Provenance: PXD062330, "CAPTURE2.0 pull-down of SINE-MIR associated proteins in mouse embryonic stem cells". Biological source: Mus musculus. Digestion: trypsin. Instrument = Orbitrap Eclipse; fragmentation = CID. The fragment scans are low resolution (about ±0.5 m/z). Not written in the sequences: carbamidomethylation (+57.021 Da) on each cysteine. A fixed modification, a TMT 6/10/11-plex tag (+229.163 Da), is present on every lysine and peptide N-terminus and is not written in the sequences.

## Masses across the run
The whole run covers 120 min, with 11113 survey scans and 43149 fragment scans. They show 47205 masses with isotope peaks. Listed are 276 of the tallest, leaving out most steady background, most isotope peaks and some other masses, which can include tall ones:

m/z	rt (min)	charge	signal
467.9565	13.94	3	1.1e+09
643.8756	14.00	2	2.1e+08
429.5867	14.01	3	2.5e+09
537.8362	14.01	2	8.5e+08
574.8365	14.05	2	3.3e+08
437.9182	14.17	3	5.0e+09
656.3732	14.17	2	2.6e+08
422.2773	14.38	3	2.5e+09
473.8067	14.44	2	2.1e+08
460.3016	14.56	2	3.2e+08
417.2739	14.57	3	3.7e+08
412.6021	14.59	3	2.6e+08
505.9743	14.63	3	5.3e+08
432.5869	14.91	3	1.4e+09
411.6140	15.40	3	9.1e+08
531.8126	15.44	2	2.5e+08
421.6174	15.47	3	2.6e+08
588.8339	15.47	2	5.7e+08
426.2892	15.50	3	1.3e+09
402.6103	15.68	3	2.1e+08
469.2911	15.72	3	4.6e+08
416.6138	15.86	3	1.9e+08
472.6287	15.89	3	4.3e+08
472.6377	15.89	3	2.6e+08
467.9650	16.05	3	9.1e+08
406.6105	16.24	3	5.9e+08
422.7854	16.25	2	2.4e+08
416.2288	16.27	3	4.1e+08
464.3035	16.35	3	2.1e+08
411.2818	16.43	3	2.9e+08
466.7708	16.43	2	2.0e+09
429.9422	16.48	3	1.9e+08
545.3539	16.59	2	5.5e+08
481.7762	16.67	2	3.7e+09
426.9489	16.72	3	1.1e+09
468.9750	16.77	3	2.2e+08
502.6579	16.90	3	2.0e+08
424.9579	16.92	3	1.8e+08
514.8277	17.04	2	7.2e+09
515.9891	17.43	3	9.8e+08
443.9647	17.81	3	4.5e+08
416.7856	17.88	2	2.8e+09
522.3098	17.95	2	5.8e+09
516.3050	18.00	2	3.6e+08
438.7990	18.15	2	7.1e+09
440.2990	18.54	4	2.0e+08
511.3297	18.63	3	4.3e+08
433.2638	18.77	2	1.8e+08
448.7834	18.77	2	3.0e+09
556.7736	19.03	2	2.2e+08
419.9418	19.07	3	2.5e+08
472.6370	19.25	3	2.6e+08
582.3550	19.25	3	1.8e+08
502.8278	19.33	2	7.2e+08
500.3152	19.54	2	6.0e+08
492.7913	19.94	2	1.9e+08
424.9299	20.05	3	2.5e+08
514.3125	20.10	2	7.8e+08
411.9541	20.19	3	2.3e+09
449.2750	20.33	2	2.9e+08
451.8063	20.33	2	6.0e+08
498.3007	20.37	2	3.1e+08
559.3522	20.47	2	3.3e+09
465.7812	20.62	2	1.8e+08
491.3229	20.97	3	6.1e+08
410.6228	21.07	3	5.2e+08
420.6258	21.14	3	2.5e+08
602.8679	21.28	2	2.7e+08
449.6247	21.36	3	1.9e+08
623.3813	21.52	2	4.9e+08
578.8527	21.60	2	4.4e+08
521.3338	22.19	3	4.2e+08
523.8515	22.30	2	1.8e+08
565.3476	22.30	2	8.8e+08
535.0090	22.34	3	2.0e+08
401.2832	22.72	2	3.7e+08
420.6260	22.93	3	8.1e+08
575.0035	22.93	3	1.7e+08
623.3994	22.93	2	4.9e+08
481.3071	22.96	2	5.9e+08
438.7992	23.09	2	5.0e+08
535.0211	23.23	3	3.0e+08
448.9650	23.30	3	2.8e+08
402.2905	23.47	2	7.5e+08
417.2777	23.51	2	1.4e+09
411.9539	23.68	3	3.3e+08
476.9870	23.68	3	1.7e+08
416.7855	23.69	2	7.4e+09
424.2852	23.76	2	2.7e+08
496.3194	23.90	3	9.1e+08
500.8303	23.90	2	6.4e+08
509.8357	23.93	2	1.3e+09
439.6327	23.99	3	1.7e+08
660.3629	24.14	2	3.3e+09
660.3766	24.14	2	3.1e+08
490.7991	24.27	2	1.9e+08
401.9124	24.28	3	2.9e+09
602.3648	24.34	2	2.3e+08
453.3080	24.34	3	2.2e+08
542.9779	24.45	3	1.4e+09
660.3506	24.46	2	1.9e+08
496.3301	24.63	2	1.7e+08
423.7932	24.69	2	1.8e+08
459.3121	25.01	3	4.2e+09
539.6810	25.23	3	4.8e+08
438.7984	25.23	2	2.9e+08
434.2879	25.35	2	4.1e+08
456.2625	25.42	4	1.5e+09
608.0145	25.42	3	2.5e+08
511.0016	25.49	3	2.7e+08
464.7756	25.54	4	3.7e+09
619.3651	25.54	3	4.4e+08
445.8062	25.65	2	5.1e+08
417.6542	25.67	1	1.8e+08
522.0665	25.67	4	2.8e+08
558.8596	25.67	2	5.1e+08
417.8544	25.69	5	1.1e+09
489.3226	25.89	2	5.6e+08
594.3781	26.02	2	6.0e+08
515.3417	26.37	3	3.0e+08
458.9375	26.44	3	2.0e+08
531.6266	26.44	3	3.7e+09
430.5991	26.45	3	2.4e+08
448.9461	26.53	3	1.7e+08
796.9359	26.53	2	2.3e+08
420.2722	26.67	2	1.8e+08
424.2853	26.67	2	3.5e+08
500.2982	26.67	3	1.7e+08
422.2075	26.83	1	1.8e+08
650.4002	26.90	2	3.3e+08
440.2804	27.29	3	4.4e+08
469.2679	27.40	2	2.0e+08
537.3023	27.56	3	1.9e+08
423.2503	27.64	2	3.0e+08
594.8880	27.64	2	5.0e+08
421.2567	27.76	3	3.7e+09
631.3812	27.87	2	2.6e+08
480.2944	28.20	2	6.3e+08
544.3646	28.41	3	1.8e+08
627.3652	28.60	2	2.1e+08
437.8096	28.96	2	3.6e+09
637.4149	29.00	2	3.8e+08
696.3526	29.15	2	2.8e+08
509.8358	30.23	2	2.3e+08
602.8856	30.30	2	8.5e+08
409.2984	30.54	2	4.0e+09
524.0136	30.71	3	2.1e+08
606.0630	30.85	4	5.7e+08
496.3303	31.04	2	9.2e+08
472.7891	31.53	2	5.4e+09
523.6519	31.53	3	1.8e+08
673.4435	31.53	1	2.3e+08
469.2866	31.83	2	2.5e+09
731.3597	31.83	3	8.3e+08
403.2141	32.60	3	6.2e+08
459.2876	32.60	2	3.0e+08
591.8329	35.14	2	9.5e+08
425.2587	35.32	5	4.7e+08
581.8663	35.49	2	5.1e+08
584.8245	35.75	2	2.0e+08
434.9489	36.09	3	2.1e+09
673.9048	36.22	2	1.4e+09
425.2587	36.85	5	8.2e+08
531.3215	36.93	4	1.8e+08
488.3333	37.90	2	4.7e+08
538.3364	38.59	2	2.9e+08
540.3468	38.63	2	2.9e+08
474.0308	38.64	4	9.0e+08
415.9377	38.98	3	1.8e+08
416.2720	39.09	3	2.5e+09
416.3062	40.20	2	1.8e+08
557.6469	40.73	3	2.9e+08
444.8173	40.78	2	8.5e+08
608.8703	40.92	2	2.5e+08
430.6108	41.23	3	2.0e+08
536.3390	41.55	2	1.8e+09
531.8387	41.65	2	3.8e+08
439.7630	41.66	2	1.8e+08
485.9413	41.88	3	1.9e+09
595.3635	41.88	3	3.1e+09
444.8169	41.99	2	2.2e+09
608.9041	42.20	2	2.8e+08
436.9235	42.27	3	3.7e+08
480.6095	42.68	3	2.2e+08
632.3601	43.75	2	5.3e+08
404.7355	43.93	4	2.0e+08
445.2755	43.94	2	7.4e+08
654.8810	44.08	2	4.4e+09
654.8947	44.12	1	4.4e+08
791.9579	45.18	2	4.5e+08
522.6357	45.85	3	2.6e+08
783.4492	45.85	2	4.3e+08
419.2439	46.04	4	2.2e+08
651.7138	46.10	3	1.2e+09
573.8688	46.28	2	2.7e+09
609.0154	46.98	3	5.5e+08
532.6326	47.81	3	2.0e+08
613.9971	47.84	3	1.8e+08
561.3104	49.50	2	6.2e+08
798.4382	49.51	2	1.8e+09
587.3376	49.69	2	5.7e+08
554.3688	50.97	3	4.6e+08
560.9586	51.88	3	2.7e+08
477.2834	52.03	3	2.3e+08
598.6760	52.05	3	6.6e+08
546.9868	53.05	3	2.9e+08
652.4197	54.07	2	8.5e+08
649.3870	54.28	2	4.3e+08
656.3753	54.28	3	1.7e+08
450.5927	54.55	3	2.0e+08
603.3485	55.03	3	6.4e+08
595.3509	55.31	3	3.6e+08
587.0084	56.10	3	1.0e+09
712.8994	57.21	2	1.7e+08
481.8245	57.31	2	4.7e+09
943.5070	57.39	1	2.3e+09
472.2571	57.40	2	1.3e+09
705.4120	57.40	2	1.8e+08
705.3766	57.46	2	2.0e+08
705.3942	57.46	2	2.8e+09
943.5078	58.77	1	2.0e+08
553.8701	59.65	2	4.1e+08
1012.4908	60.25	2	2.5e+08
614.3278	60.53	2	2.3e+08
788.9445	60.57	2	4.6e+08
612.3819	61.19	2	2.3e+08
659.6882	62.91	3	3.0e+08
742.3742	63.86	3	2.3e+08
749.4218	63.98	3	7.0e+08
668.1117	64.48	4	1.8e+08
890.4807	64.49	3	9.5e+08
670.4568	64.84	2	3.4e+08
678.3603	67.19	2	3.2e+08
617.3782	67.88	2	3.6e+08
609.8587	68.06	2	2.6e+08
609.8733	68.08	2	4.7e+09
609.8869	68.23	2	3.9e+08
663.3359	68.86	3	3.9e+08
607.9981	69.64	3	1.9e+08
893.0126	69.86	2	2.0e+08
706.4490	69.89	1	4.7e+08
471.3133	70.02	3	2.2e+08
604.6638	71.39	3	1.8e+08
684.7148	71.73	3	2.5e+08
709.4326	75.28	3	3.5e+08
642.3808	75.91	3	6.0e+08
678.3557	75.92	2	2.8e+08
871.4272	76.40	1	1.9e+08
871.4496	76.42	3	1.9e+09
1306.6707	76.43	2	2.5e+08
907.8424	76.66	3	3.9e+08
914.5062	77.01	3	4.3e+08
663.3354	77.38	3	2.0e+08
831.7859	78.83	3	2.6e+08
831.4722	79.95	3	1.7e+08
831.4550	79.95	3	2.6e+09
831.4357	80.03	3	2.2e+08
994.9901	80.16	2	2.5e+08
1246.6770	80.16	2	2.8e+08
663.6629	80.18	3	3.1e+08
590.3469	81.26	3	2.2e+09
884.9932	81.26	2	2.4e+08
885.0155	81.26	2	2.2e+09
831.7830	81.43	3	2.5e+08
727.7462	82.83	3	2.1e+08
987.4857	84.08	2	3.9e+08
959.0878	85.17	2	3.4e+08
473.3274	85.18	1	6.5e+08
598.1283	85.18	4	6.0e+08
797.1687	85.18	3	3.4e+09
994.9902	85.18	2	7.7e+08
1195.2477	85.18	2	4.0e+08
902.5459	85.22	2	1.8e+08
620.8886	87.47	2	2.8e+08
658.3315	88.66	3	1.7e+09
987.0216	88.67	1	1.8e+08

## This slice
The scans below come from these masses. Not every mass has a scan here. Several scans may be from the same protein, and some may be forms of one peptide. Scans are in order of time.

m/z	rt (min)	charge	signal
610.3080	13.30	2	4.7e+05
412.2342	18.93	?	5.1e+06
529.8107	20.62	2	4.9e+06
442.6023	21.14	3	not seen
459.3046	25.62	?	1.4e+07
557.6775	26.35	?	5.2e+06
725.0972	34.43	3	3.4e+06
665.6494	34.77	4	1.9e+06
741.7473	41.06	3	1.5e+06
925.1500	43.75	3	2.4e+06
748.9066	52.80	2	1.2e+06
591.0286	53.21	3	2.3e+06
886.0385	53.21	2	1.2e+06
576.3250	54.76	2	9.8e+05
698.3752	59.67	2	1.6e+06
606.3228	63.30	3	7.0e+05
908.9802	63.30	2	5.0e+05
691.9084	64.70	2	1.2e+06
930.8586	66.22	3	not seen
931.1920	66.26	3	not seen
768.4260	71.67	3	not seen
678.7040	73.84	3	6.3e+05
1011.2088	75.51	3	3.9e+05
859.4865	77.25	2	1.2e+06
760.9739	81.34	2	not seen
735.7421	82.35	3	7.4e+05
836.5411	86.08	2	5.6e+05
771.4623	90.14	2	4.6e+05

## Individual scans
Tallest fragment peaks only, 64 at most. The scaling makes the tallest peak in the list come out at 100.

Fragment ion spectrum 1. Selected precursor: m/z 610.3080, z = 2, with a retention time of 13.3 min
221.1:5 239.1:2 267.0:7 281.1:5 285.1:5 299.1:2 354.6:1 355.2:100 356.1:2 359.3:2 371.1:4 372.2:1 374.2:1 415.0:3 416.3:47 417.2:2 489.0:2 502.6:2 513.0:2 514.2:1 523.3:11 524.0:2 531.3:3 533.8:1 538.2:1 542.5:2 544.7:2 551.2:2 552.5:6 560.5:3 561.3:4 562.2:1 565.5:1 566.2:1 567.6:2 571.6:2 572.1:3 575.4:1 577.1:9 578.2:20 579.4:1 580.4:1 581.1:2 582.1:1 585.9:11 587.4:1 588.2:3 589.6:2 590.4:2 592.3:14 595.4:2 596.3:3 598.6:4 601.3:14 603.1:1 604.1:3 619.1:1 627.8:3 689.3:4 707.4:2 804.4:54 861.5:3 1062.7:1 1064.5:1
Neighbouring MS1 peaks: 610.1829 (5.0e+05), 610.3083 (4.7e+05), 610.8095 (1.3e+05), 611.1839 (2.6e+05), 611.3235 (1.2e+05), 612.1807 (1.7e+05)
Peak annotations: y4 416.3; y5 531.3; b4 590.4; b5 689.3; b6 804.4; parent-H2O++ 601.3; y4 13C 417.2
Best hit: ESGSVN[+0.9840]GPSR (prob. 95%)
Protein: Histone-lysine N-methyltransferase, H3 lysine-36 specific (Nsd1, O88491)

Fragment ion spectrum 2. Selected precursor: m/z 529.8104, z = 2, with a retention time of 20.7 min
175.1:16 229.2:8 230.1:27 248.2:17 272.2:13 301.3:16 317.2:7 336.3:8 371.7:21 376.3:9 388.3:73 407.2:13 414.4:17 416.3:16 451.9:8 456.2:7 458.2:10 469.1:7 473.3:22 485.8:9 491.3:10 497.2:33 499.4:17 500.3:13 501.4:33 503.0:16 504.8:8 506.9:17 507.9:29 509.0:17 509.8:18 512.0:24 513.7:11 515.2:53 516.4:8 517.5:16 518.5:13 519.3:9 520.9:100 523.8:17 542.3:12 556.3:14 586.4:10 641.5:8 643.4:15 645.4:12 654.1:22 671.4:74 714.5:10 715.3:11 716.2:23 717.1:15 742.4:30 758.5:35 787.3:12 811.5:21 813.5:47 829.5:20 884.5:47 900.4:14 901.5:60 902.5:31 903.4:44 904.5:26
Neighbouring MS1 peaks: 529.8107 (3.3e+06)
Peak annotations: y1 175.1; y3 317.2; y4 388.3; y6 645.4; y7 758.5; b1 301.3; b2 414.4; b3 542.3; b4 671.4; b5 742.4; b6 813.5; b7 884.5; y2-NH3 229.2; a5 714.5; parent-H2O++ 520.9
Best hit: ALQEAAAR (prob. 99%)
Protein: Histone-lysine N-methyltransferase, H3 lysine-36 specific (Nsd1, O88491)

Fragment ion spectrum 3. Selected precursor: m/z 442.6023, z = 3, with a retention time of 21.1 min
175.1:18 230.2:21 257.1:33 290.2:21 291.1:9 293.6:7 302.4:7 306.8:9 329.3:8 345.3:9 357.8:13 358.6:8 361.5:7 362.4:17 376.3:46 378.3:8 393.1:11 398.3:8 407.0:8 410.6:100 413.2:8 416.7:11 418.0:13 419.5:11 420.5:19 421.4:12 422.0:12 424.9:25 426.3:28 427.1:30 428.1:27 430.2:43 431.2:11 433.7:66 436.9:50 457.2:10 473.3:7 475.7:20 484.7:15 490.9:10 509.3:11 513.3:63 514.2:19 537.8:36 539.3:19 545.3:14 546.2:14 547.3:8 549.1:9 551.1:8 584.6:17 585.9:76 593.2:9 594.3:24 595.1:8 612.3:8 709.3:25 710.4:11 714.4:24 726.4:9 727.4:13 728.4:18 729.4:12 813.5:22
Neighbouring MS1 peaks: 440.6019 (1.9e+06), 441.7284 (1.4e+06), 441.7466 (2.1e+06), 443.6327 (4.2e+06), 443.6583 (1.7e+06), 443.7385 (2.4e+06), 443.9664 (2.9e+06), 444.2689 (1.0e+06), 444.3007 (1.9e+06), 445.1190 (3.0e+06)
Peak annotations: y1 376.3; y2 513.3; y2++ 257.1; y3 612.3; y3++ 306.8; b1 329.3; b2 457.2; b3++ 293.6; b4 714.4; b4++ 357.8; b5 813.5; b6++ 475.7; b5-H2O++ 398.3; parent-H2O+++ 436.9; y2 13C 514.2
Best hit: VQEQVHK (prob. 99%)
Protein: Histone-lysine N-methyltransferase, H3 lysine-36 specific (Nsd1, O88491)

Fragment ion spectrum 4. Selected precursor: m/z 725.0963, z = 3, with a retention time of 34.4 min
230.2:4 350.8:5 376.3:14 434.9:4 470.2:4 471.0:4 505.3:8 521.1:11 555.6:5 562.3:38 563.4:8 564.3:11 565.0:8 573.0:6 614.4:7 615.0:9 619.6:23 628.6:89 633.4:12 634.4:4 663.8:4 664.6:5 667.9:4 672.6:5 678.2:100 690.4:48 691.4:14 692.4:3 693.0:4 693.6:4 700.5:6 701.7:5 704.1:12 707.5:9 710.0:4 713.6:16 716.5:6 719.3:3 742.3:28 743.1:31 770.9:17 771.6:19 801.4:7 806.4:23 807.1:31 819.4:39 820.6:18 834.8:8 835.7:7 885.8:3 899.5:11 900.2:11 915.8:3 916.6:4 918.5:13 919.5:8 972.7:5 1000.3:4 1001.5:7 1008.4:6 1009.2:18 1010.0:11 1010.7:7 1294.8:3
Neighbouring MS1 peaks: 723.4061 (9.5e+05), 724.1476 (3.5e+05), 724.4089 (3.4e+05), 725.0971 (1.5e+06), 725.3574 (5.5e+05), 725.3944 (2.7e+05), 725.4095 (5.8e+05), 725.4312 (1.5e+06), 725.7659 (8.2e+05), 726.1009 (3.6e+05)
Peak annotations: y1 376.3; y2 505.3; y3 562.3; y4 633.4; y5 690.4; y6 819.4; y7 918.5; b2 700.5; b2++ 350.8; b4++ 434.9; b6++ 521.1; b7++ 564.3; b8++ 628.6; b9++ 678.2; b10++ 742.3; b11++ 770.9; b12++ 806.4; b14++ 899.5; y6-H2O 801.4; b8-H2O++ 619.6; y3 13C 563.4; y4 13C 634.4; y5 13C 691.4; y6 13C 820.6; y7 13C 919.5
Best hit: IKPAATSQVEGAGEK (prob. 99%)
Protein: Zinc finger protein 512 (Znf512, Q69Z99)

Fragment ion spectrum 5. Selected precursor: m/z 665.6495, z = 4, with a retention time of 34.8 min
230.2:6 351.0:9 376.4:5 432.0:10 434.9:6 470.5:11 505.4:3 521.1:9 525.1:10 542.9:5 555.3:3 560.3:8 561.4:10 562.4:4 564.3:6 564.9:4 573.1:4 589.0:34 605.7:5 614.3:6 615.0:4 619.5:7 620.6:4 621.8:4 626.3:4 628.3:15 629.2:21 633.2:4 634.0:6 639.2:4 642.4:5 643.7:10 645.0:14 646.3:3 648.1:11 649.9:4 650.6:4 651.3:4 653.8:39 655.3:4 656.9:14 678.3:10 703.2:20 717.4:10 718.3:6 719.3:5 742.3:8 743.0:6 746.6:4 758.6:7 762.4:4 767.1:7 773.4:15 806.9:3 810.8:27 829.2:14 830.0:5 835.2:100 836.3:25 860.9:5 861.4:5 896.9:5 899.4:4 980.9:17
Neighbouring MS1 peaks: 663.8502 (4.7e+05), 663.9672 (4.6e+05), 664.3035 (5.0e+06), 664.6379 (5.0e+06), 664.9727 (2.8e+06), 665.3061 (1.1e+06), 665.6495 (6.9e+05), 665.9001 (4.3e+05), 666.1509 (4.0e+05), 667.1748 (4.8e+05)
Compared with scan 4, this peptide measures about 486.30 Da heavier. The peaks in common include that scan's b2++, b6++, b8++, b9++, b10++, y1 and y2.
Peak annotations: y1 376.4; y2 505.4; y3++ 432.0; y5++ 525.1; y6++ 560.3; y7++ 589.0; y8++ 653.8; y9++ 703.2; y11++ 810.8; y15++ 980.9; y16+++ 773.4; b2++ 351.0; b5++ 470.5; b6++ 521.1; b8++ 628.3; b9++ 678.3; b10++ 742.3; b13++ 835.2
Best hit: IKPAATSQVEGAGEKEK (prob. 99%)
Protein: Zinc finger protein 512 (Znf512, Q69Z99)

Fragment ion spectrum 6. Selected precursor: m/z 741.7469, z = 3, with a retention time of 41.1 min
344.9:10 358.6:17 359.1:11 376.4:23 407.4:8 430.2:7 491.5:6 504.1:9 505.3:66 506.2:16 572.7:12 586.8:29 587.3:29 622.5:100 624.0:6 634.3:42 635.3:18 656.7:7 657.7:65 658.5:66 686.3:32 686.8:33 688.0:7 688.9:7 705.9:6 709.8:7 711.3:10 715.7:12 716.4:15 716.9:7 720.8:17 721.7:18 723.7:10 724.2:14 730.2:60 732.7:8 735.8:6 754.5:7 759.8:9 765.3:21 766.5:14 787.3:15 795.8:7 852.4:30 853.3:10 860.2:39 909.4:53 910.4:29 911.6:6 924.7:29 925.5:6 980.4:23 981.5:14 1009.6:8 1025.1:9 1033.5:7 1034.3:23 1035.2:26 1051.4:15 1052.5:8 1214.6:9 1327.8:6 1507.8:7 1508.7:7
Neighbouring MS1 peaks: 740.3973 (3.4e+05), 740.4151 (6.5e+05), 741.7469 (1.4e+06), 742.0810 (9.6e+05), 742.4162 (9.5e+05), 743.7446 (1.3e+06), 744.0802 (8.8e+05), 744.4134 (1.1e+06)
Peak annotations: y1 376.4; y2 505.3; y3 634.3; y4 765.3; y5 852.4; y6 909.4; y7 980.4; y8 1051.4; y9 1214.6; y11++ 705.9; y12 1507.8; y12++ 754.5; b2 716.4; b2++ 358.6; b3++ 407.4; b5 1009.6; b6++ 586.8; b7++ 622.5; b9++ 686.8; b10++ 730.2; b12++ 860.2; b13++ 924.7; y8-H2O 1033.5; b10-H2O++ 720.8; b8++ or y10++ 657.7; parent-H2O+++ 735.8; y2 13C 506.2; y3 13C 635.3; y5 13C 853.3; y7 13C 981.5; y8 13C 1052.5; y12 13C 1508.7
Best hit: KEPPVYAAGSMEEK (prob. 99%)
Protein: Zinc finger protein 512 (Znf512, Q69Z99)

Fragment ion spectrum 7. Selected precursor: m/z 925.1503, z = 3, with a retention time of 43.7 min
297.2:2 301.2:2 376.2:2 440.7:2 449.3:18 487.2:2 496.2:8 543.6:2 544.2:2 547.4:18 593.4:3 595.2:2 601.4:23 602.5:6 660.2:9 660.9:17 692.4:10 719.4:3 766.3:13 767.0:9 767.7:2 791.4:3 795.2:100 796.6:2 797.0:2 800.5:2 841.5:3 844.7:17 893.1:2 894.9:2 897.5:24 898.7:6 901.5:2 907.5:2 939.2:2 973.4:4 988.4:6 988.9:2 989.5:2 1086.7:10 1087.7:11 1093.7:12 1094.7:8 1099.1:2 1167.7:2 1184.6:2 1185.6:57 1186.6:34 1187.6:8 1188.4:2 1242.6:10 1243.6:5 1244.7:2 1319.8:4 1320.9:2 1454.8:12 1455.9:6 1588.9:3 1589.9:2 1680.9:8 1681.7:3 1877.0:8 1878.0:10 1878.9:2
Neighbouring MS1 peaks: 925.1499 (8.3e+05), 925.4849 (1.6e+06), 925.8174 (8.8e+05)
Peak annotations: y1 376.2; y6 897.5; y6++ 449.3; y8 1093.7; y8++ 547.4; y10 1319.8; y12++ 766.3; y13 1588.9; y13++ 795.2; y14++ 844.7; b3 544.2; b7 973.4; b8 1086.7; b9 1185.6; b9++ 593.4; b10 1242.6; b12 1454.8; b14 1680.9; b16 1877.0; y3 or b4 601.4; y6 13C 898.7; y8 13C 1094.7; b9 13C 1186.6; b10 13C 1243.6; y10 13C 1320.9; b12 13C 1455.9; y13 13C 1589.9; b16 13C 1878.0
Best hit: EQGGNEELVGPDPEPVPAQPQK (prob. 99%)
Protein: Zinc finger protein 512 (Znf512, Q69Z99)

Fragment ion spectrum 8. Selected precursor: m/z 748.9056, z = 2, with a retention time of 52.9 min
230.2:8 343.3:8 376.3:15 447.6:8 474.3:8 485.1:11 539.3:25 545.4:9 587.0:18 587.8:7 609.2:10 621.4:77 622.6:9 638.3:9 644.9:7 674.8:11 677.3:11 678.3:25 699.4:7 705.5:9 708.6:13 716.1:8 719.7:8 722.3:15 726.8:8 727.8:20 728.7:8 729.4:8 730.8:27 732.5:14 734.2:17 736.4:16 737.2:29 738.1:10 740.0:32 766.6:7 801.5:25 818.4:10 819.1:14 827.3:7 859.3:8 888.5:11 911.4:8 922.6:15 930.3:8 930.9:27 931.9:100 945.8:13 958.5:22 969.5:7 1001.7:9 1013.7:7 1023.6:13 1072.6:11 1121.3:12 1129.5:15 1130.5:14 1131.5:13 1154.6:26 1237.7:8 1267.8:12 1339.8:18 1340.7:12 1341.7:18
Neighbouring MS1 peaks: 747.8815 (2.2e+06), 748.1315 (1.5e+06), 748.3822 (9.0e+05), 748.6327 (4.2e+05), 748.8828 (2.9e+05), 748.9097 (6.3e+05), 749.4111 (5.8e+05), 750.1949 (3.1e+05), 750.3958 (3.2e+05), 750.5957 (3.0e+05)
Peak annotations: y5 609.2; y8 922.6; y9 1023.6; y10 1154.6; b1 343.3; b2 474.3; b6 888.5; b7 1001.7; b8 1072.6; y6-H2O 705.5; parent-H2O++ 740.0
Best hit: LMTAQNLASYR (prob. 90%)
Protein: Histone-lysine N-methyltransferase, H3 lysine-36 specific (Nsd1, O88491)

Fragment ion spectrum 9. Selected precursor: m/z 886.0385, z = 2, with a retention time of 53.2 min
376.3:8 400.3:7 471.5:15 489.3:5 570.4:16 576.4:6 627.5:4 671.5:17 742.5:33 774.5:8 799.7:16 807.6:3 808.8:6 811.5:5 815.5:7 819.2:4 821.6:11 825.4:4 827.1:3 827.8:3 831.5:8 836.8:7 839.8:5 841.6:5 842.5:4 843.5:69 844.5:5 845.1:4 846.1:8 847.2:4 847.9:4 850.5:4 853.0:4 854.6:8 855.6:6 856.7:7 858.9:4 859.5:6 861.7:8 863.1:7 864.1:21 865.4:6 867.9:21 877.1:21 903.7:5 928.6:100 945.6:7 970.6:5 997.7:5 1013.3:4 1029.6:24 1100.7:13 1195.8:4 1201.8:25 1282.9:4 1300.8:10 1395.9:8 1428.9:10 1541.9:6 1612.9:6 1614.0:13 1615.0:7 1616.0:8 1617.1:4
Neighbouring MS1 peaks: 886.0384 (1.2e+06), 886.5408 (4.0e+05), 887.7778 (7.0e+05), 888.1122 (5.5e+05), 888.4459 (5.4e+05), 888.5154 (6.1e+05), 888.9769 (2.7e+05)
Peak annotations: y1 376.3; y2 489.3; y3 576.4; y5 774.5; y6 831.5; y7 928.6; y8 1029.6; y9 1100.7; y10 1201.8; y11 1300.8; y13 1428.9; b2 400.3; b3 471.5; b4 570.4; b5 671.5; b6 742.5; b7 843.5; b9 997.7; b11 1195.8; b13 1395.9; a7 815.5; parent-H2O++ 877.1; b7 13C 844.5
Best hit: LGAVTATPGPTSLK (prob. 99%)
Protein: Zinc finger protein 512 (Znf512, Q69Z99)

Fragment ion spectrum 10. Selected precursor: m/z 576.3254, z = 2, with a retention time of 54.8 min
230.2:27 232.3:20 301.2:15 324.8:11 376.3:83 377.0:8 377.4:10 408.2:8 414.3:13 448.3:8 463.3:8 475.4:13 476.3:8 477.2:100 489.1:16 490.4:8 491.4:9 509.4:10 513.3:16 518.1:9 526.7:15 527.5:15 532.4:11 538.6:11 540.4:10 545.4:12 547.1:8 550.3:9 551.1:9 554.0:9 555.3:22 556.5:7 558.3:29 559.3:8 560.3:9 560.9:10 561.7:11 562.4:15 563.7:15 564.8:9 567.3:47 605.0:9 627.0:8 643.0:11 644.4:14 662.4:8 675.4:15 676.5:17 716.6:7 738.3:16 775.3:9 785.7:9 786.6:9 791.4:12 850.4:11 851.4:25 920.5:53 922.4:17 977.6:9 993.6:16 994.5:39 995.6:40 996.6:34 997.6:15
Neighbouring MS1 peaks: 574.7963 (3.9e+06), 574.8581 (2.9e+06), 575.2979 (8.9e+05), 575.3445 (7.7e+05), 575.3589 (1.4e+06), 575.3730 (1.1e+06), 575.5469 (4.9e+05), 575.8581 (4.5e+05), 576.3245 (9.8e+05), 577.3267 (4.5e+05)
Peak annotations: y2 232.3; y6 738.3; y7 851.4; b1 301.2; b2 414.3; b3 513.3; b4 644.4; b5 791.4; b6 920.5; b7 977.6; parent-H2O++ 567.3
Best hit: AIVMFEGR (prob. 99%)
Protein: a variant or close relative of Histone-lysine N-methyltransferase, H3 lysine-36 specific (Nsd1, O88491)

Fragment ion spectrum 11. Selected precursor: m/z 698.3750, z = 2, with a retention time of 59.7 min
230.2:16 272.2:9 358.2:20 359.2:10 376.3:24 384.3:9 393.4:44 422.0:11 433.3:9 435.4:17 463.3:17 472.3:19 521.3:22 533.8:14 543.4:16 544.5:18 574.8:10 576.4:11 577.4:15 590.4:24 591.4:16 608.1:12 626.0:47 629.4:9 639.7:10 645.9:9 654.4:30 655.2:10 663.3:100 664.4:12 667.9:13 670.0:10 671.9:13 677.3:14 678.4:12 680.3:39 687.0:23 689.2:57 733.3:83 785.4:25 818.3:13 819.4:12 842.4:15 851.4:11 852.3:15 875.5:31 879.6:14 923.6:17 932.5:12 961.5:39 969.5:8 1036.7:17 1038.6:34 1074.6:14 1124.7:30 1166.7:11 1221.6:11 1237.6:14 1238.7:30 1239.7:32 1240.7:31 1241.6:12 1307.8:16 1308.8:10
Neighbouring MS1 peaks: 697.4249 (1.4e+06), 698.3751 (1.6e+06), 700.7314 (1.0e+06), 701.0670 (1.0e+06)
Peak annotations: y3 435.4; y5 663.3; y7 875.5; y8 1038.6; b1 358.2; b2 521.3; b4 733.3; b6 961.5; b7 1074.6; b8 1221.6; a3 590.4; parent-H2O++ 689.2; y5 13C 664.4
Best hit: QYPDVEIFR (prob. 98%)
Protein: Histone-lysine N-methyltransferase, H3 lysine-36 specific (Nsd1, O88491)

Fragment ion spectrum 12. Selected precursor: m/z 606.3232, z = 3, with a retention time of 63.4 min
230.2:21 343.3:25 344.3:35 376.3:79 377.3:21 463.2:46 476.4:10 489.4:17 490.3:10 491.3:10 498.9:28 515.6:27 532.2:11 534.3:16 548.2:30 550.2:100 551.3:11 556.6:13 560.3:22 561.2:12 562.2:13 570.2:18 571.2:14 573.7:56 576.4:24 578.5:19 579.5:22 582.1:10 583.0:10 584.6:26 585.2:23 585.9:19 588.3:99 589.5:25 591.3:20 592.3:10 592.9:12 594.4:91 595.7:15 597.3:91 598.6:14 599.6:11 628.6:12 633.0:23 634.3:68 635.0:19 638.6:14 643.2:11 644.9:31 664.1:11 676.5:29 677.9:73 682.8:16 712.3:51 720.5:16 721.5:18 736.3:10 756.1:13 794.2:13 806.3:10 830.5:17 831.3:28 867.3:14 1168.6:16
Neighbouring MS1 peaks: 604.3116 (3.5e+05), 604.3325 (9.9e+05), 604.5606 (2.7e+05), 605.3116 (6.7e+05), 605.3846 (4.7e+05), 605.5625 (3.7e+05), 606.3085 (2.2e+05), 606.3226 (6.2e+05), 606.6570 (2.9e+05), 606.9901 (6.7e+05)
Peak annotations: y1 376.3; y2 463.2; y3 550.2; b2 476.4; b4 736.3; b5 867.3; b6++ 498.9; b8 1168.6; b9++ 634.3; b10++ 677.9; b11++ 721.5; b11-H2O++ 712.3; y3-H2O or y8-H2O++ 532.2; y1 13C 377.3; y3 13C 551.3
Best hit: VFPYMEGDVSSK (prob. 99%)
Protein: Histone-lysine N-methyltransferase, H3 lysine-36 specific (Nsd1, O88491)

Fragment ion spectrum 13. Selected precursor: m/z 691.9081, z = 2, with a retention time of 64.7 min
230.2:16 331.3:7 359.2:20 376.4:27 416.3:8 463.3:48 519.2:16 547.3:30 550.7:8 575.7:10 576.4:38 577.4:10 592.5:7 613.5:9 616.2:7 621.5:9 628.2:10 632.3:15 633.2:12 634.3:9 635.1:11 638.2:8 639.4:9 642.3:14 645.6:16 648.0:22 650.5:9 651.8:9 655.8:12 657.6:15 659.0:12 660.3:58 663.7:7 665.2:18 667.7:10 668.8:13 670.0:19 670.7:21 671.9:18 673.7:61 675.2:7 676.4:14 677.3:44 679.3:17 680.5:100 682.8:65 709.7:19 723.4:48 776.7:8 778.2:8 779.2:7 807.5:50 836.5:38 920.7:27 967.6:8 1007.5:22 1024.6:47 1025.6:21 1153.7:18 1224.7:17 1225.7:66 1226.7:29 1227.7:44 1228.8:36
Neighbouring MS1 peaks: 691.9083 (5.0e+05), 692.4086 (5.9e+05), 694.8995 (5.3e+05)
Peak annotations: y1 376.4; y2 463.3; y3 576.4; y4 723.4; y5 836.5; y6 967.6; y7 1024.6; b1 359.2; b2 416.3; b3 547.3; b4 660.3; b5 807.5; b6 920.7; b7 1007.5; a1 331.3; a3 519.2; parent-H2O++ 682.8; y3 13C 577.4; y7 13C 1025.6
Best hit: EGMLFISK (prob. 99%)
Protein: Histone-lysine N-methyltransferase, H3 lysine-36 specific (Nsd1, O88491)

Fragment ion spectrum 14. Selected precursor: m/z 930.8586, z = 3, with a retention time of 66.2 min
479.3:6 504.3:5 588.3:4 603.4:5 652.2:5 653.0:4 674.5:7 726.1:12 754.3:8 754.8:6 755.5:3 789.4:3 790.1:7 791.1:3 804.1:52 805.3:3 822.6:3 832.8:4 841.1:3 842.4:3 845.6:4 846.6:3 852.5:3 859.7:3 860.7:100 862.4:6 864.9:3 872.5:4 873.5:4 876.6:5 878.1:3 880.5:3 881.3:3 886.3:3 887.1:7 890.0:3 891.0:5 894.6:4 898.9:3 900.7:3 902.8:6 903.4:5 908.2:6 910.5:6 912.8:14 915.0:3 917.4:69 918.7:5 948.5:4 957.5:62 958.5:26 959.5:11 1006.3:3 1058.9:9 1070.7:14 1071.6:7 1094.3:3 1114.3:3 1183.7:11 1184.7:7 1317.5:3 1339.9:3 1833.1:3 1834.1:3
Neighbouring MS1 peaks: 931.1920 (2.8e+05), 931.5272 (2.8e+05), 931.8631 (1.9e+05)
Peak annotations: y2 504.3; y3 603.4; y4 674.5; y5 789.4; y7 957.5; y7++ 479.3; y8 1070.7; y9 1183.7; y11 1339.9; y15++ 872.5; b3 845.6; b6++ 588.3; b9++ 726.1; b11++ 804.1; b12++ 860.7; b13 1833.1; b13++ 917.4; b16++ 1058.9; b17++ 1094.3; y7 13C 958.5; y8 13C 1071.6; y9 13C 1184.7; b13 13C 1834.1
Best hit: EKENSEGAFGVLLPADAVQK isolated at M+1 (prob. 99%)
Protein: Histone-lysine N-methyltransferase, H3 lysine-36 specific (Nsd1, O88491)

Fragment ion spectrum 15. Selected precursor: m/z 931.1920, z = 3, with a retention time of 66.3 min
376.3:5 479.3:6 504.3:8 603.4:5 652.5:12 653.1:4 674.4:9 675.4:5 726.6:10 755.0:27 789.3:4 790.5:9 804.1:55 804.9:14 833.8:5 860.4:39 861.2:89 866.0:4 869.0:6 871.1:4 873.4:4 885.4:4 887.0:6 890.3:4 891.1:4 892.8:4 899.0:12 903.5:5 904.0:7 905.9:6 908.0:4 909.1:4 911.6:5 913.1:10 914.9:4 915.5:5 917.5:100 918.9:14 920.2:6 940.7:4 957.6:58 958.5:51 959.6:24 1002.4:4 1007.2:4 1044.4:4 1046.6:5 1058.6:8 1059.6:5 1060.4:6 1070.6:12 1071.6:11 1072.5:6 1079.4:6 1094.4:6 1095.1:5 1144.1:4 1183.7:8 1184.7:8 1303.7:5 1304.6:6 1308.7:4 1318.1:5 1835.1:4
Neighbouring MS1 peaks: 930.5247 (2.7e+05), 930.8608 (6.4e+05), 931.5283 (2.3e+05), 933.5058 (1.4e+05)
Peak annotations: y1 376.3; y2 504.3; y3 603.4; y4 674.4; y6 860.4; y7 957.6; y7++ 479.3; y8 1070.6; y9 1183.7; b8 1304.6; b9++ 726.6; b10++ 755.0; b11++ 804.1; b12++ 861.2; b13++ 917.5; b17++ 1095.1; b18++ 1144.1; y4 13C 675.4
Best hit: EKEN[+0.9840]SEGAFGVLLPADAVQK isolated at M+1 (prob. 70%) or EKENSEGAFGVLLPADAVQK isolated at M+2 (prob. 20%)
Protein: Histone-lysine N-methyltransferase, H3 lysine-36 specific (Nsd1, O88491)

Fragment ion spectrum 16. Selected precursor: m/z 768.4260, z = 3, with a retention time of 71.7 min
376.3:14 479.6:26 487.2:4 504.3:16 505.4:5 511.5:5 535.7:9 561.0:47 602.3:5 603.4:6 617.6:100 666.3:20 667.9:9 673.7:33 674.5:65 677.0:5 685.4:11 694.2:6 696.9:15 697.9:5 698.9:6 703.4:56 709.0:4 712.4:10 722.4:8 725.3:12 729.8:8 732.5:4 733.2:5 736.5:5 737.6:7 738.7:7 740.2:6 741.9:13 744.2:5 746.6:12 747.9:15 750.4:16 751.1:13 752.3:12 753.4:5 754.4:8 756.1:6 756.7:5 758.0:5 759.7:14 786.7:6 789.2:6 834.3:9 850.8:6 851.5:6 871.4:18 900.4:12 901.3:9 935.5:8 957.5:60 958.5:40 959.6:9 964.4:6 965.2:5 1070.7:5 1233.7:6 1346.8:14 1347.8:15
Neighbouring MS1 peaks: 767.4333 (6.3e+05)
Peak annotations: y1 376.3; y2 504.3; y3 603.4; y4 674.5; y7 957.5; y7++ 479.6; y8 1070.7; y12++ 744.2; b9++ 561.0; b10 1233.7; b10++ 617.6; b11 1346.8; b11++ 673.7; b12++ 722.4; b13++ 758.0; b16++ 900.4; y2 13C 505.4; y7 13C 958.5
Best hit: ENSEGAFGVLLPADAVQK (prob. 99%)
Protein: Histone-lysine N-methyltransferase, H3 lysine-36 specific (Nsd1, O88491)

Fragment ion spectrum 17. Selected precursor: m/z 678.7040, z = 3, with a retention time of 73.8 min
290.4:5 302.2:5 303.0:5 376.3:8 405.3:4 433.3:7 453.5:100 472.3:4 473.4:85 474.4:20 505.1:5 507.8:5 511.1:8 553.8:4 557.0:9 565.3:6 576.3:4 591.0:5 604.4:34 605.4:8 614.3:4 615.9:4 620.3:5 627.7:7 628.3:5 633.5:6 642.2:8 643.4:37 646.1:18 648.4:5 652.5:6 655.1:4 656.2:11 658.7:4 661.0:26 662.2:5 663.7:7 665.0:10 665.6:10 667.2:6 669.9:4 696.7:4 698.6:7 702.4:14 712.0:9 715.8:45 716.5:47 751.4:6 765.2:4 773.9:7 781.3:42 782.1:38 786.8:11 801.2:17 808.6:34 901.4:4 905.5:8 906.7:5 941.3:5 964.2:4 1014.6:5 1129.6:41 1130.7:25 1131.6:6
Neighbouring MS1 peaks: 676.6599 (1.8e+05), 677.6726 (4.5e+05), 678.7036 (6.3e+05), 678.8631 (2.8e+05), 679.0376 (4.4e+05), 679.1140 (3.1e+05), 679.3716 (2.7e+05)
Peak annotations: y1 376.3; y2 473.4; y3 604.4; y4 751.4; y5 808.6; y6 905.5; y6++ 453.5; y7++ 511.1; b6 901.4; b7 1014.6; b8 1129.6; b11++ 715.8; b12++ 781.3; y2 13C 474.4; y3 13C 605.4; y6 13C 906.7; b8 13C 1130.7
Best hit: LLESNDLDPGFMPK (prob. 99%)
Protein: Histone-lysine N-methyltransferase, H3 lysine-36 specific (Nsd1, O88491)

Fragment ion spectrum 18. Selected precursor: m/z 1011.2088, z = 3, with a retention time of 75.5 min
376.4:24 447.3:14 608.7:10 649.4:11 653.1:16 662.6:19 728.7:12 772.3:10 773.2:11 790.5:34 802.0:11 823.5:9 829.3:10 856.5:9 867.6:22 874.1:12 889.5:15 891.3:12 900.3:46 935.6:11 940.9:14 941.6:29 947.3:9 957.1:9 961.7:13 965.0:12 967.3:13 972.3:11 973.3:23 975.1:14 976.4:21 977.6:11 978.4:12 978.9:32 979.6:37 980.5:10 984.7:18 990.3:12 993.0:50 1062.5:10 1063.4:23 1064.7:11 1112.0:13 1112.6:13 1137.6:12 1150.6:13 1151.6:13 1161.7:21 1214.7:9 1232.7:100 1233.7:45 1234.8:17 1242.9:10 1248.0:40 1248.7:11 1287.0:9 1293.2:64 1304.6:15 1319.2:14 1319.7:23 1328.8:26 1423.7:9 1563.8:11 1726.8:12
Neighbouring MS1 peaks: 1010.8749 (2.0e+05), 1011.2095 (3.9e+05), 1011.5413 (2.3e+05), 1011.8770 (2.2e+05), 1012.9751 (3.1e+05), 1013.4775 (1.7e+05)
Peak annotations: y1 376.4; y2 447.3; y4 662.6; y5 790.5; y6 889.5; y7 976.4; y8 1063.4; y9 1150.6; y10++ 649.4; y15++ 900.3; y16++ 935.6; b6 829.3; b10 1161.7; b11 1232.7; b16++ 867.6; b17++ 940.9; b18++ 984.7; b11-H2O 1214.7; b15-H2O++ 802.0; b20-H2O++ 1062.5; b25-H2O++ 1319.2; b14-H2O++ or b5 728.7; b11 13C 1233.7
Best hit: IANSLTGSSTAPGSFLFSSSVQNTAK isolated at M+1 (prob. 99%)
Protein: Histone-lysine N-methyltransferase, H3 lysine-36 specific (Nsd1, O88491)

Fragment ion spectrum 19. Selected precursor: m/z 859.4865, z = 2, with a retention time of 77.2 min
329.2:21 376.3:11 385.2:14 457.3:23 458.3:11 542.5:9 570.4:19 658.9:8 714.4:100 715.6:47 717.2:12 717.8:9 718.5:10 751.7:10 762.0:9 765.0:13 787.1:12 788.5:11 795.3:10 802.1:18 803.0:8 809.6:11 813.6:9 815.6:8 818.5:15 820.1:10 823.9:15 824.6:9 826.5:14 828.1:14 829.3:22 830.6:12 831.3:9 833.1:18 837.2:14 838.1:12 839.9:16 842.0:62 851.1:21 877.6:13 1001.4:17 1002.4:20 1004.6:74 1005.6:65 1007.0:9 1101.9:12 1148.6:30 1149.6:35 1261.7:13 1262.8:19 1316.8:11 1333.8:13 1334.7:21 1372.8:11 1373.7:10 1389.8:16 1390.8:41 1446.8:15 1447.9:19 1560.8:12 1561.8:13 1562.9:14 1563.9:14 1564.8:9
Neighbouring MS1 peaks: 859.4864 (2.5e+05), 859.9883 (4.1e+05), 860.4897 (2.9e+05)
Peak annotations: y3 385.2; y6 714.4; y9 1001.4; y10 1148.6; y11 1261.7; y12 1389.8; b1 329.2; b2 457.3; b3 570.4; b5 818.5; b7 1004.6; b10 1333.8; b11 1446.8; a3 542.5; y6 13C 715.6
Best hit: VQIFTADLSEIPR (prob. 99%)
Protein: Histone-lysine N-methyltransferase, H3 lysine-36 specific (Nsd1, O88491)

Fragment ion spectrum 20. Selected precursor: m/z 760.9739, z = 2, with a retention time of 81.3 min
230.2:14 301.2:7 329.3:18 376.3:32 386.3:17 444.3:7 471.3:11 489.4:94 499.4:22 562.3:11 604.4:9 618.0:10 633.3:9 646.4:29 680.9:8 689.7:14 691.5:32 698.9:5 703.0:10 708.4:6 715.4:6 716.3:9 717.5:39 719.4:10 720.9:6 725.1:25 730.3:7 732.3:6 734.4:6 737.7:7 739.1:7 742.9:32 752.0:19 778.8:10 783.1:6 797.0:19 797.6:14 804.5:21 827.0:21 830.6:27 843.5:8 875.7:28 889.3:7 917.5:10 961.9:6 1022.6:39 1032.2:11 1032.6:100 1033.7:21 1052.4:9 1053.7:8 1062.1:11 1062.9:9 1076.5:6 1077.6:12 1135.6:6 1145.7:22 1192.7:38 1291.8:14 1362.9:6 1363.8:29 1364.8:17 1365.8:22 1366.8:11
Peak annotations: y1 376.3; y2 489.4; y3 604.4; y4 691.5; y5 804.5; y6 875.7; y7 1022.6; y8 1135.6; y9 1192.7; b1 329.3; b2 386.3; b3 499.4; b4 646.4; b5 717.5; b6 830.6; b7 917.5; b8 1032.6; b9 1145.7; a1 301.2; a3 or y2-H2O 471.3; parent-H2O++ 752.0; b8 13C 1033.7
Best hit: VGLFALSDIK (prob. 99%)
Protein: Histone-lysine N-methyltransferase, H3 lysine-36 specific (Nsd1, O88491)

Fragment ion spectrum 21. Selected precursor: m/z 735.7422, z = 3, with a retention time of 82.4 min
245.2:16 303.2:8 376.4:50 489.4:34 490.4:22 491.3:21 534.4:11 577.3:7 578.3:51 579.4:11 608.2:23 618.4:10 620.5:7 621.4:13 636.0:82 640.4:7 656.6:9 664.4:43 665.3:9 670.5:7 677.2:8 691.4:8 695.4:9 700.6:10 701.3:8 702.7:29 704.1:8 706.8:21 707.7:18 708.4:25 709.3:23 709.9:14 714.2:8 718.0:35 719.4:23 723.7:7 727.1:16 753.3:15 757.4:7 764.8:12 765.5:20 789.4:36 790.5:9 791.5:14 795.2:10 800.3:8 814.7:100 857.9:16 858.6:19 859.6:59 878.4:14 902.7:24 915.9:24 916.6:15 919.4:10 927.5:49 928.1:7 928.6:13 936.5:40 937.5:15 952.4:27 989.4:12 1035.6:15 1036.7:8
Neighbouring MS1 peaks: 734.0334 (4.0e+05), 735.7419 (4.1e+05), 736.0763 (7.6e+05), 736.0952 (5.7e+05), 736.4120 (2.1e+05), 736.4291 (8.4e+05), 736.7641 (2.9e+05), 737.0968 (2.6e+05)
Peak annotations: y1 376.4; y3 578.3; y4 677.2; y6 791.5; y7 878.4; b8++ 534.4; b9++ 608.2; b10++ 664.4; b14++ 814.7; b15++ 857.9; b16++ 915.9; y3 13C 579.4
Best hit: IPDNLGLDFISGGVSDK (prob. 90%)
Protein: Histone-lysine N-methyltransferase, H3 lysine-36 specific (Nsd1, O88491)

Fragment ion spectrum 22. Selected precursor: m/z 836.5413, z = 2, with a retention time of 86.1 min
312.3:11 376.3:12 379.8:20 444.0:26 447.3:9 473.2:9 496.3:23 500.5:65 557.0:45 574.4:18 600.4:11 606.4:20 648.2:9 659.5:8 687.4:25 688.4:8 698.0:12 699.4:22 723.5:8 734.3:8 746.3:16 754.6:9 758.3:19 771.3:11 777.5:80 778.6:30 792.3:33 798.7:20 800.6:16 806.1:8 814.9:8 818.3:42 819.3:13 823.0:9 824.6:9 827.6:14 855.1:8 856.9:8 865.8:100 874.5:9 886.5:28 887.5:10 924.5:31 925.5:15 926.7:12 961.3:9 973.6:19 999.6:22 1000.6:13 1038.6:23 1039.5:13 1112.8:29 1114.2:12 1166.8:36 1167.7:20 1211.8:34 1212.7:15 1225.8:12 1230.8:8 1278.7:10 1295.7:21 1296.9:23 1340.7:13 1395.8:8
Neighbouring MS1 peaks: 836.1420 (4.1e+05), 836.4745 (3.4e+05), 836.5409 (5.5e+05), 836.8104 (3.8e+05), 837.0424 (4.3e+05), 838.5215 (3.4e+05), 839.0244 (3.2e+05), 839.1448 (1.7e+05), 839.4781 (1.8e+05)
Peak annotations: y1 376.3; y2 447.3; y4 659.5; y5 746.3; y6 874.5; y7 973.6; y10 1230.8; b4 600.4; b5 699.4; b6 798.7; b10 1225.8; b11 1296.9; parent-H2O++ 827.6
Best hit: VLSAVVQSLVAK (prob. 90%)
Protein: Histone-lysine N-methyltransferase, H3 lysine-36 specific (Nsd1, O88491)

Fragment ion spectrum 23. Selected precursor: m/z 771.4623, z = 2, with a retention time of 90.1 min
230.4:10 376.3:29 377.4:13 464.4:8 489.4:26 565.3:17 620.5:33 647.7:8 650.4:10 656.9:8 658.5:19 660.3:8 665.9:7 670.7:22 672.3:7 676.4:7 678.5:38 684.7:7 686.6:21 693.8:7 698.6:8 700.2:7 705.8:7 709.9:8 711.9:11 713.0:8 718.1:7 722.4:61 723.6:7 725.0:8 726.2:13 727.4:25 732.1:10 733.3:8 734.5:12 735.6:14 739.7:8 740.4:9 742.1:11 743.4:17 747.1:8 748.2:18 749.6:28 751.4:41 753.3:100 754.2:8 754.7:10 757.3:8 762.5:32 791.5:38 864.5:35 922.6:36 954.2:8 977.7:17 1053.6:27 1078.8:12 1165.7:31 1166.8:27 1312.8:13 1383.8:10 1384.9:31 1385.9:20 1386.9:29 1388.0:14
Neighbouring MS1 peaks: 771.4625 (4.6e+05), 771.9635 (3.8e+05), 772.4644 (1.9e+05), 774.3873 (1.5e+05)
Peak annotations: y1 376.3; y2 489.4; y3 620.5; y4 751.4; y5 864.5; y6 977.7; y7 1078.8; y8 1165.7; b2 464.4; b3 565.3; b4 678.5; b5 791.5; b6 922.6; b7 1053.6; y4-NH3 734.5; b4-H2O 660.3; parent-H2O++ 762.5
Best hit: FSTLLMMLK (prob. 99%)
Protein: Histone-lysine N-methyltransferase, H3 lysine-36 specific (Nsd1, O88491)

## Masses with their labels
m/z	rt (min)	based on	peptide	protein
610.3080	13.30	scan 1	ESGSVN[+0.9840]GPSR	Nsd1
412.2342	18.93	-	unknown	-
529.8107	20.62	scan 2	ALQEAAAR	Nsd1
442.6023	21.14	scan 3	VQEQVHK	Nsd1
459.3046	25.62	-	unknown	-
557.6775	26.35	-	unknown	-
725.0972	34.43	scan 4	IKPAATSQVEGAGEK	Znf512
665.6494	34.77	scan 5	IKPAATSQVEGAGEKEK	Znf512
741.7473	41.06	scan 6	KEPPVYAAGSMEEK	Znf512
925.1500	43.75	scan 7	EQGGNEELVGPDPEPVPAQPQK	Znf512
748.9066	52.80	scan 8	LMTAQNLASYR	Nsd1
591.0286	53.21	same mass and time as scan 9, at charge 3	LGAVTATPGPTSLK	Znf512
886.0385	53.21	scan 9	LGAVTATPGPTSLK	Znf512
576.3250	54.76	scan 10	AIVMFEGR	a variant or close relative of Nsd1
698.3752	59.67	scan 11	QYPDVEIFR	Nsd1
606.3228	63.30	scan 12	VFPYMEGDVSSK	Nsd1
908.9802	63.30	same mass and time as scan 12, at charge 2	VFPYMEGDVSSK	Nsd1
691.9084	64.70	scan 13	EGMLFISK	Nsd1
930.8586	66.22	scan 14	EKENSEGAFGVLLPADAVQK isolated at M+1	Nsd1
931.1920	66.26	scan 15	EKEN[+0.9840]SEGAFGVLLPADAVQK isolated at M+1 (uncertain)	Nsd1
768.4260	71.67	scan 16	ENSEGAFGVLLPADAVQK	Nsd1
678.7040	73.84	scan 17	LLESNDLDPGFMPK	Nsd1
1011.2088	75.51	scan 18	IANSLTGSSTAPGSFLFSSSVQNTAK isolated at M+1	Nsd1
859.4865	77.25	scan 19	VQIFTADLSEIPR	Nsd1
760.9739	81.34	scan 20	VGLFALSDIK	Nsd1
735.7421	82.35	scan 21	IPDNLGLDFISGGVSDK	Nsd1
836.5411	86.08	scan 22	VLSAVVQSLVAK	Nsd1
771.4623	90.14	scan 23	FSTLLMMLK	Nsd1

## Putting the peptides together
- Scans 1, 2, 3, 8, 10, 11, 12, 13, 14, 15, 16, 17, 18, 19, 20, 21, 22 and 23: 17 peptides of Histone-lysine N-methyltransferase, H3 lysine-36 specific (Nsd1, O88491) or of its close relatives.
- Scans 4, 5, 6, 7 and 9: 5 peptides of Zinc finger protein 512 (Znf512, Q69Z99). These scans cover residues 5-18, 83-99, 148-161 and 528-549 of its 562 residues.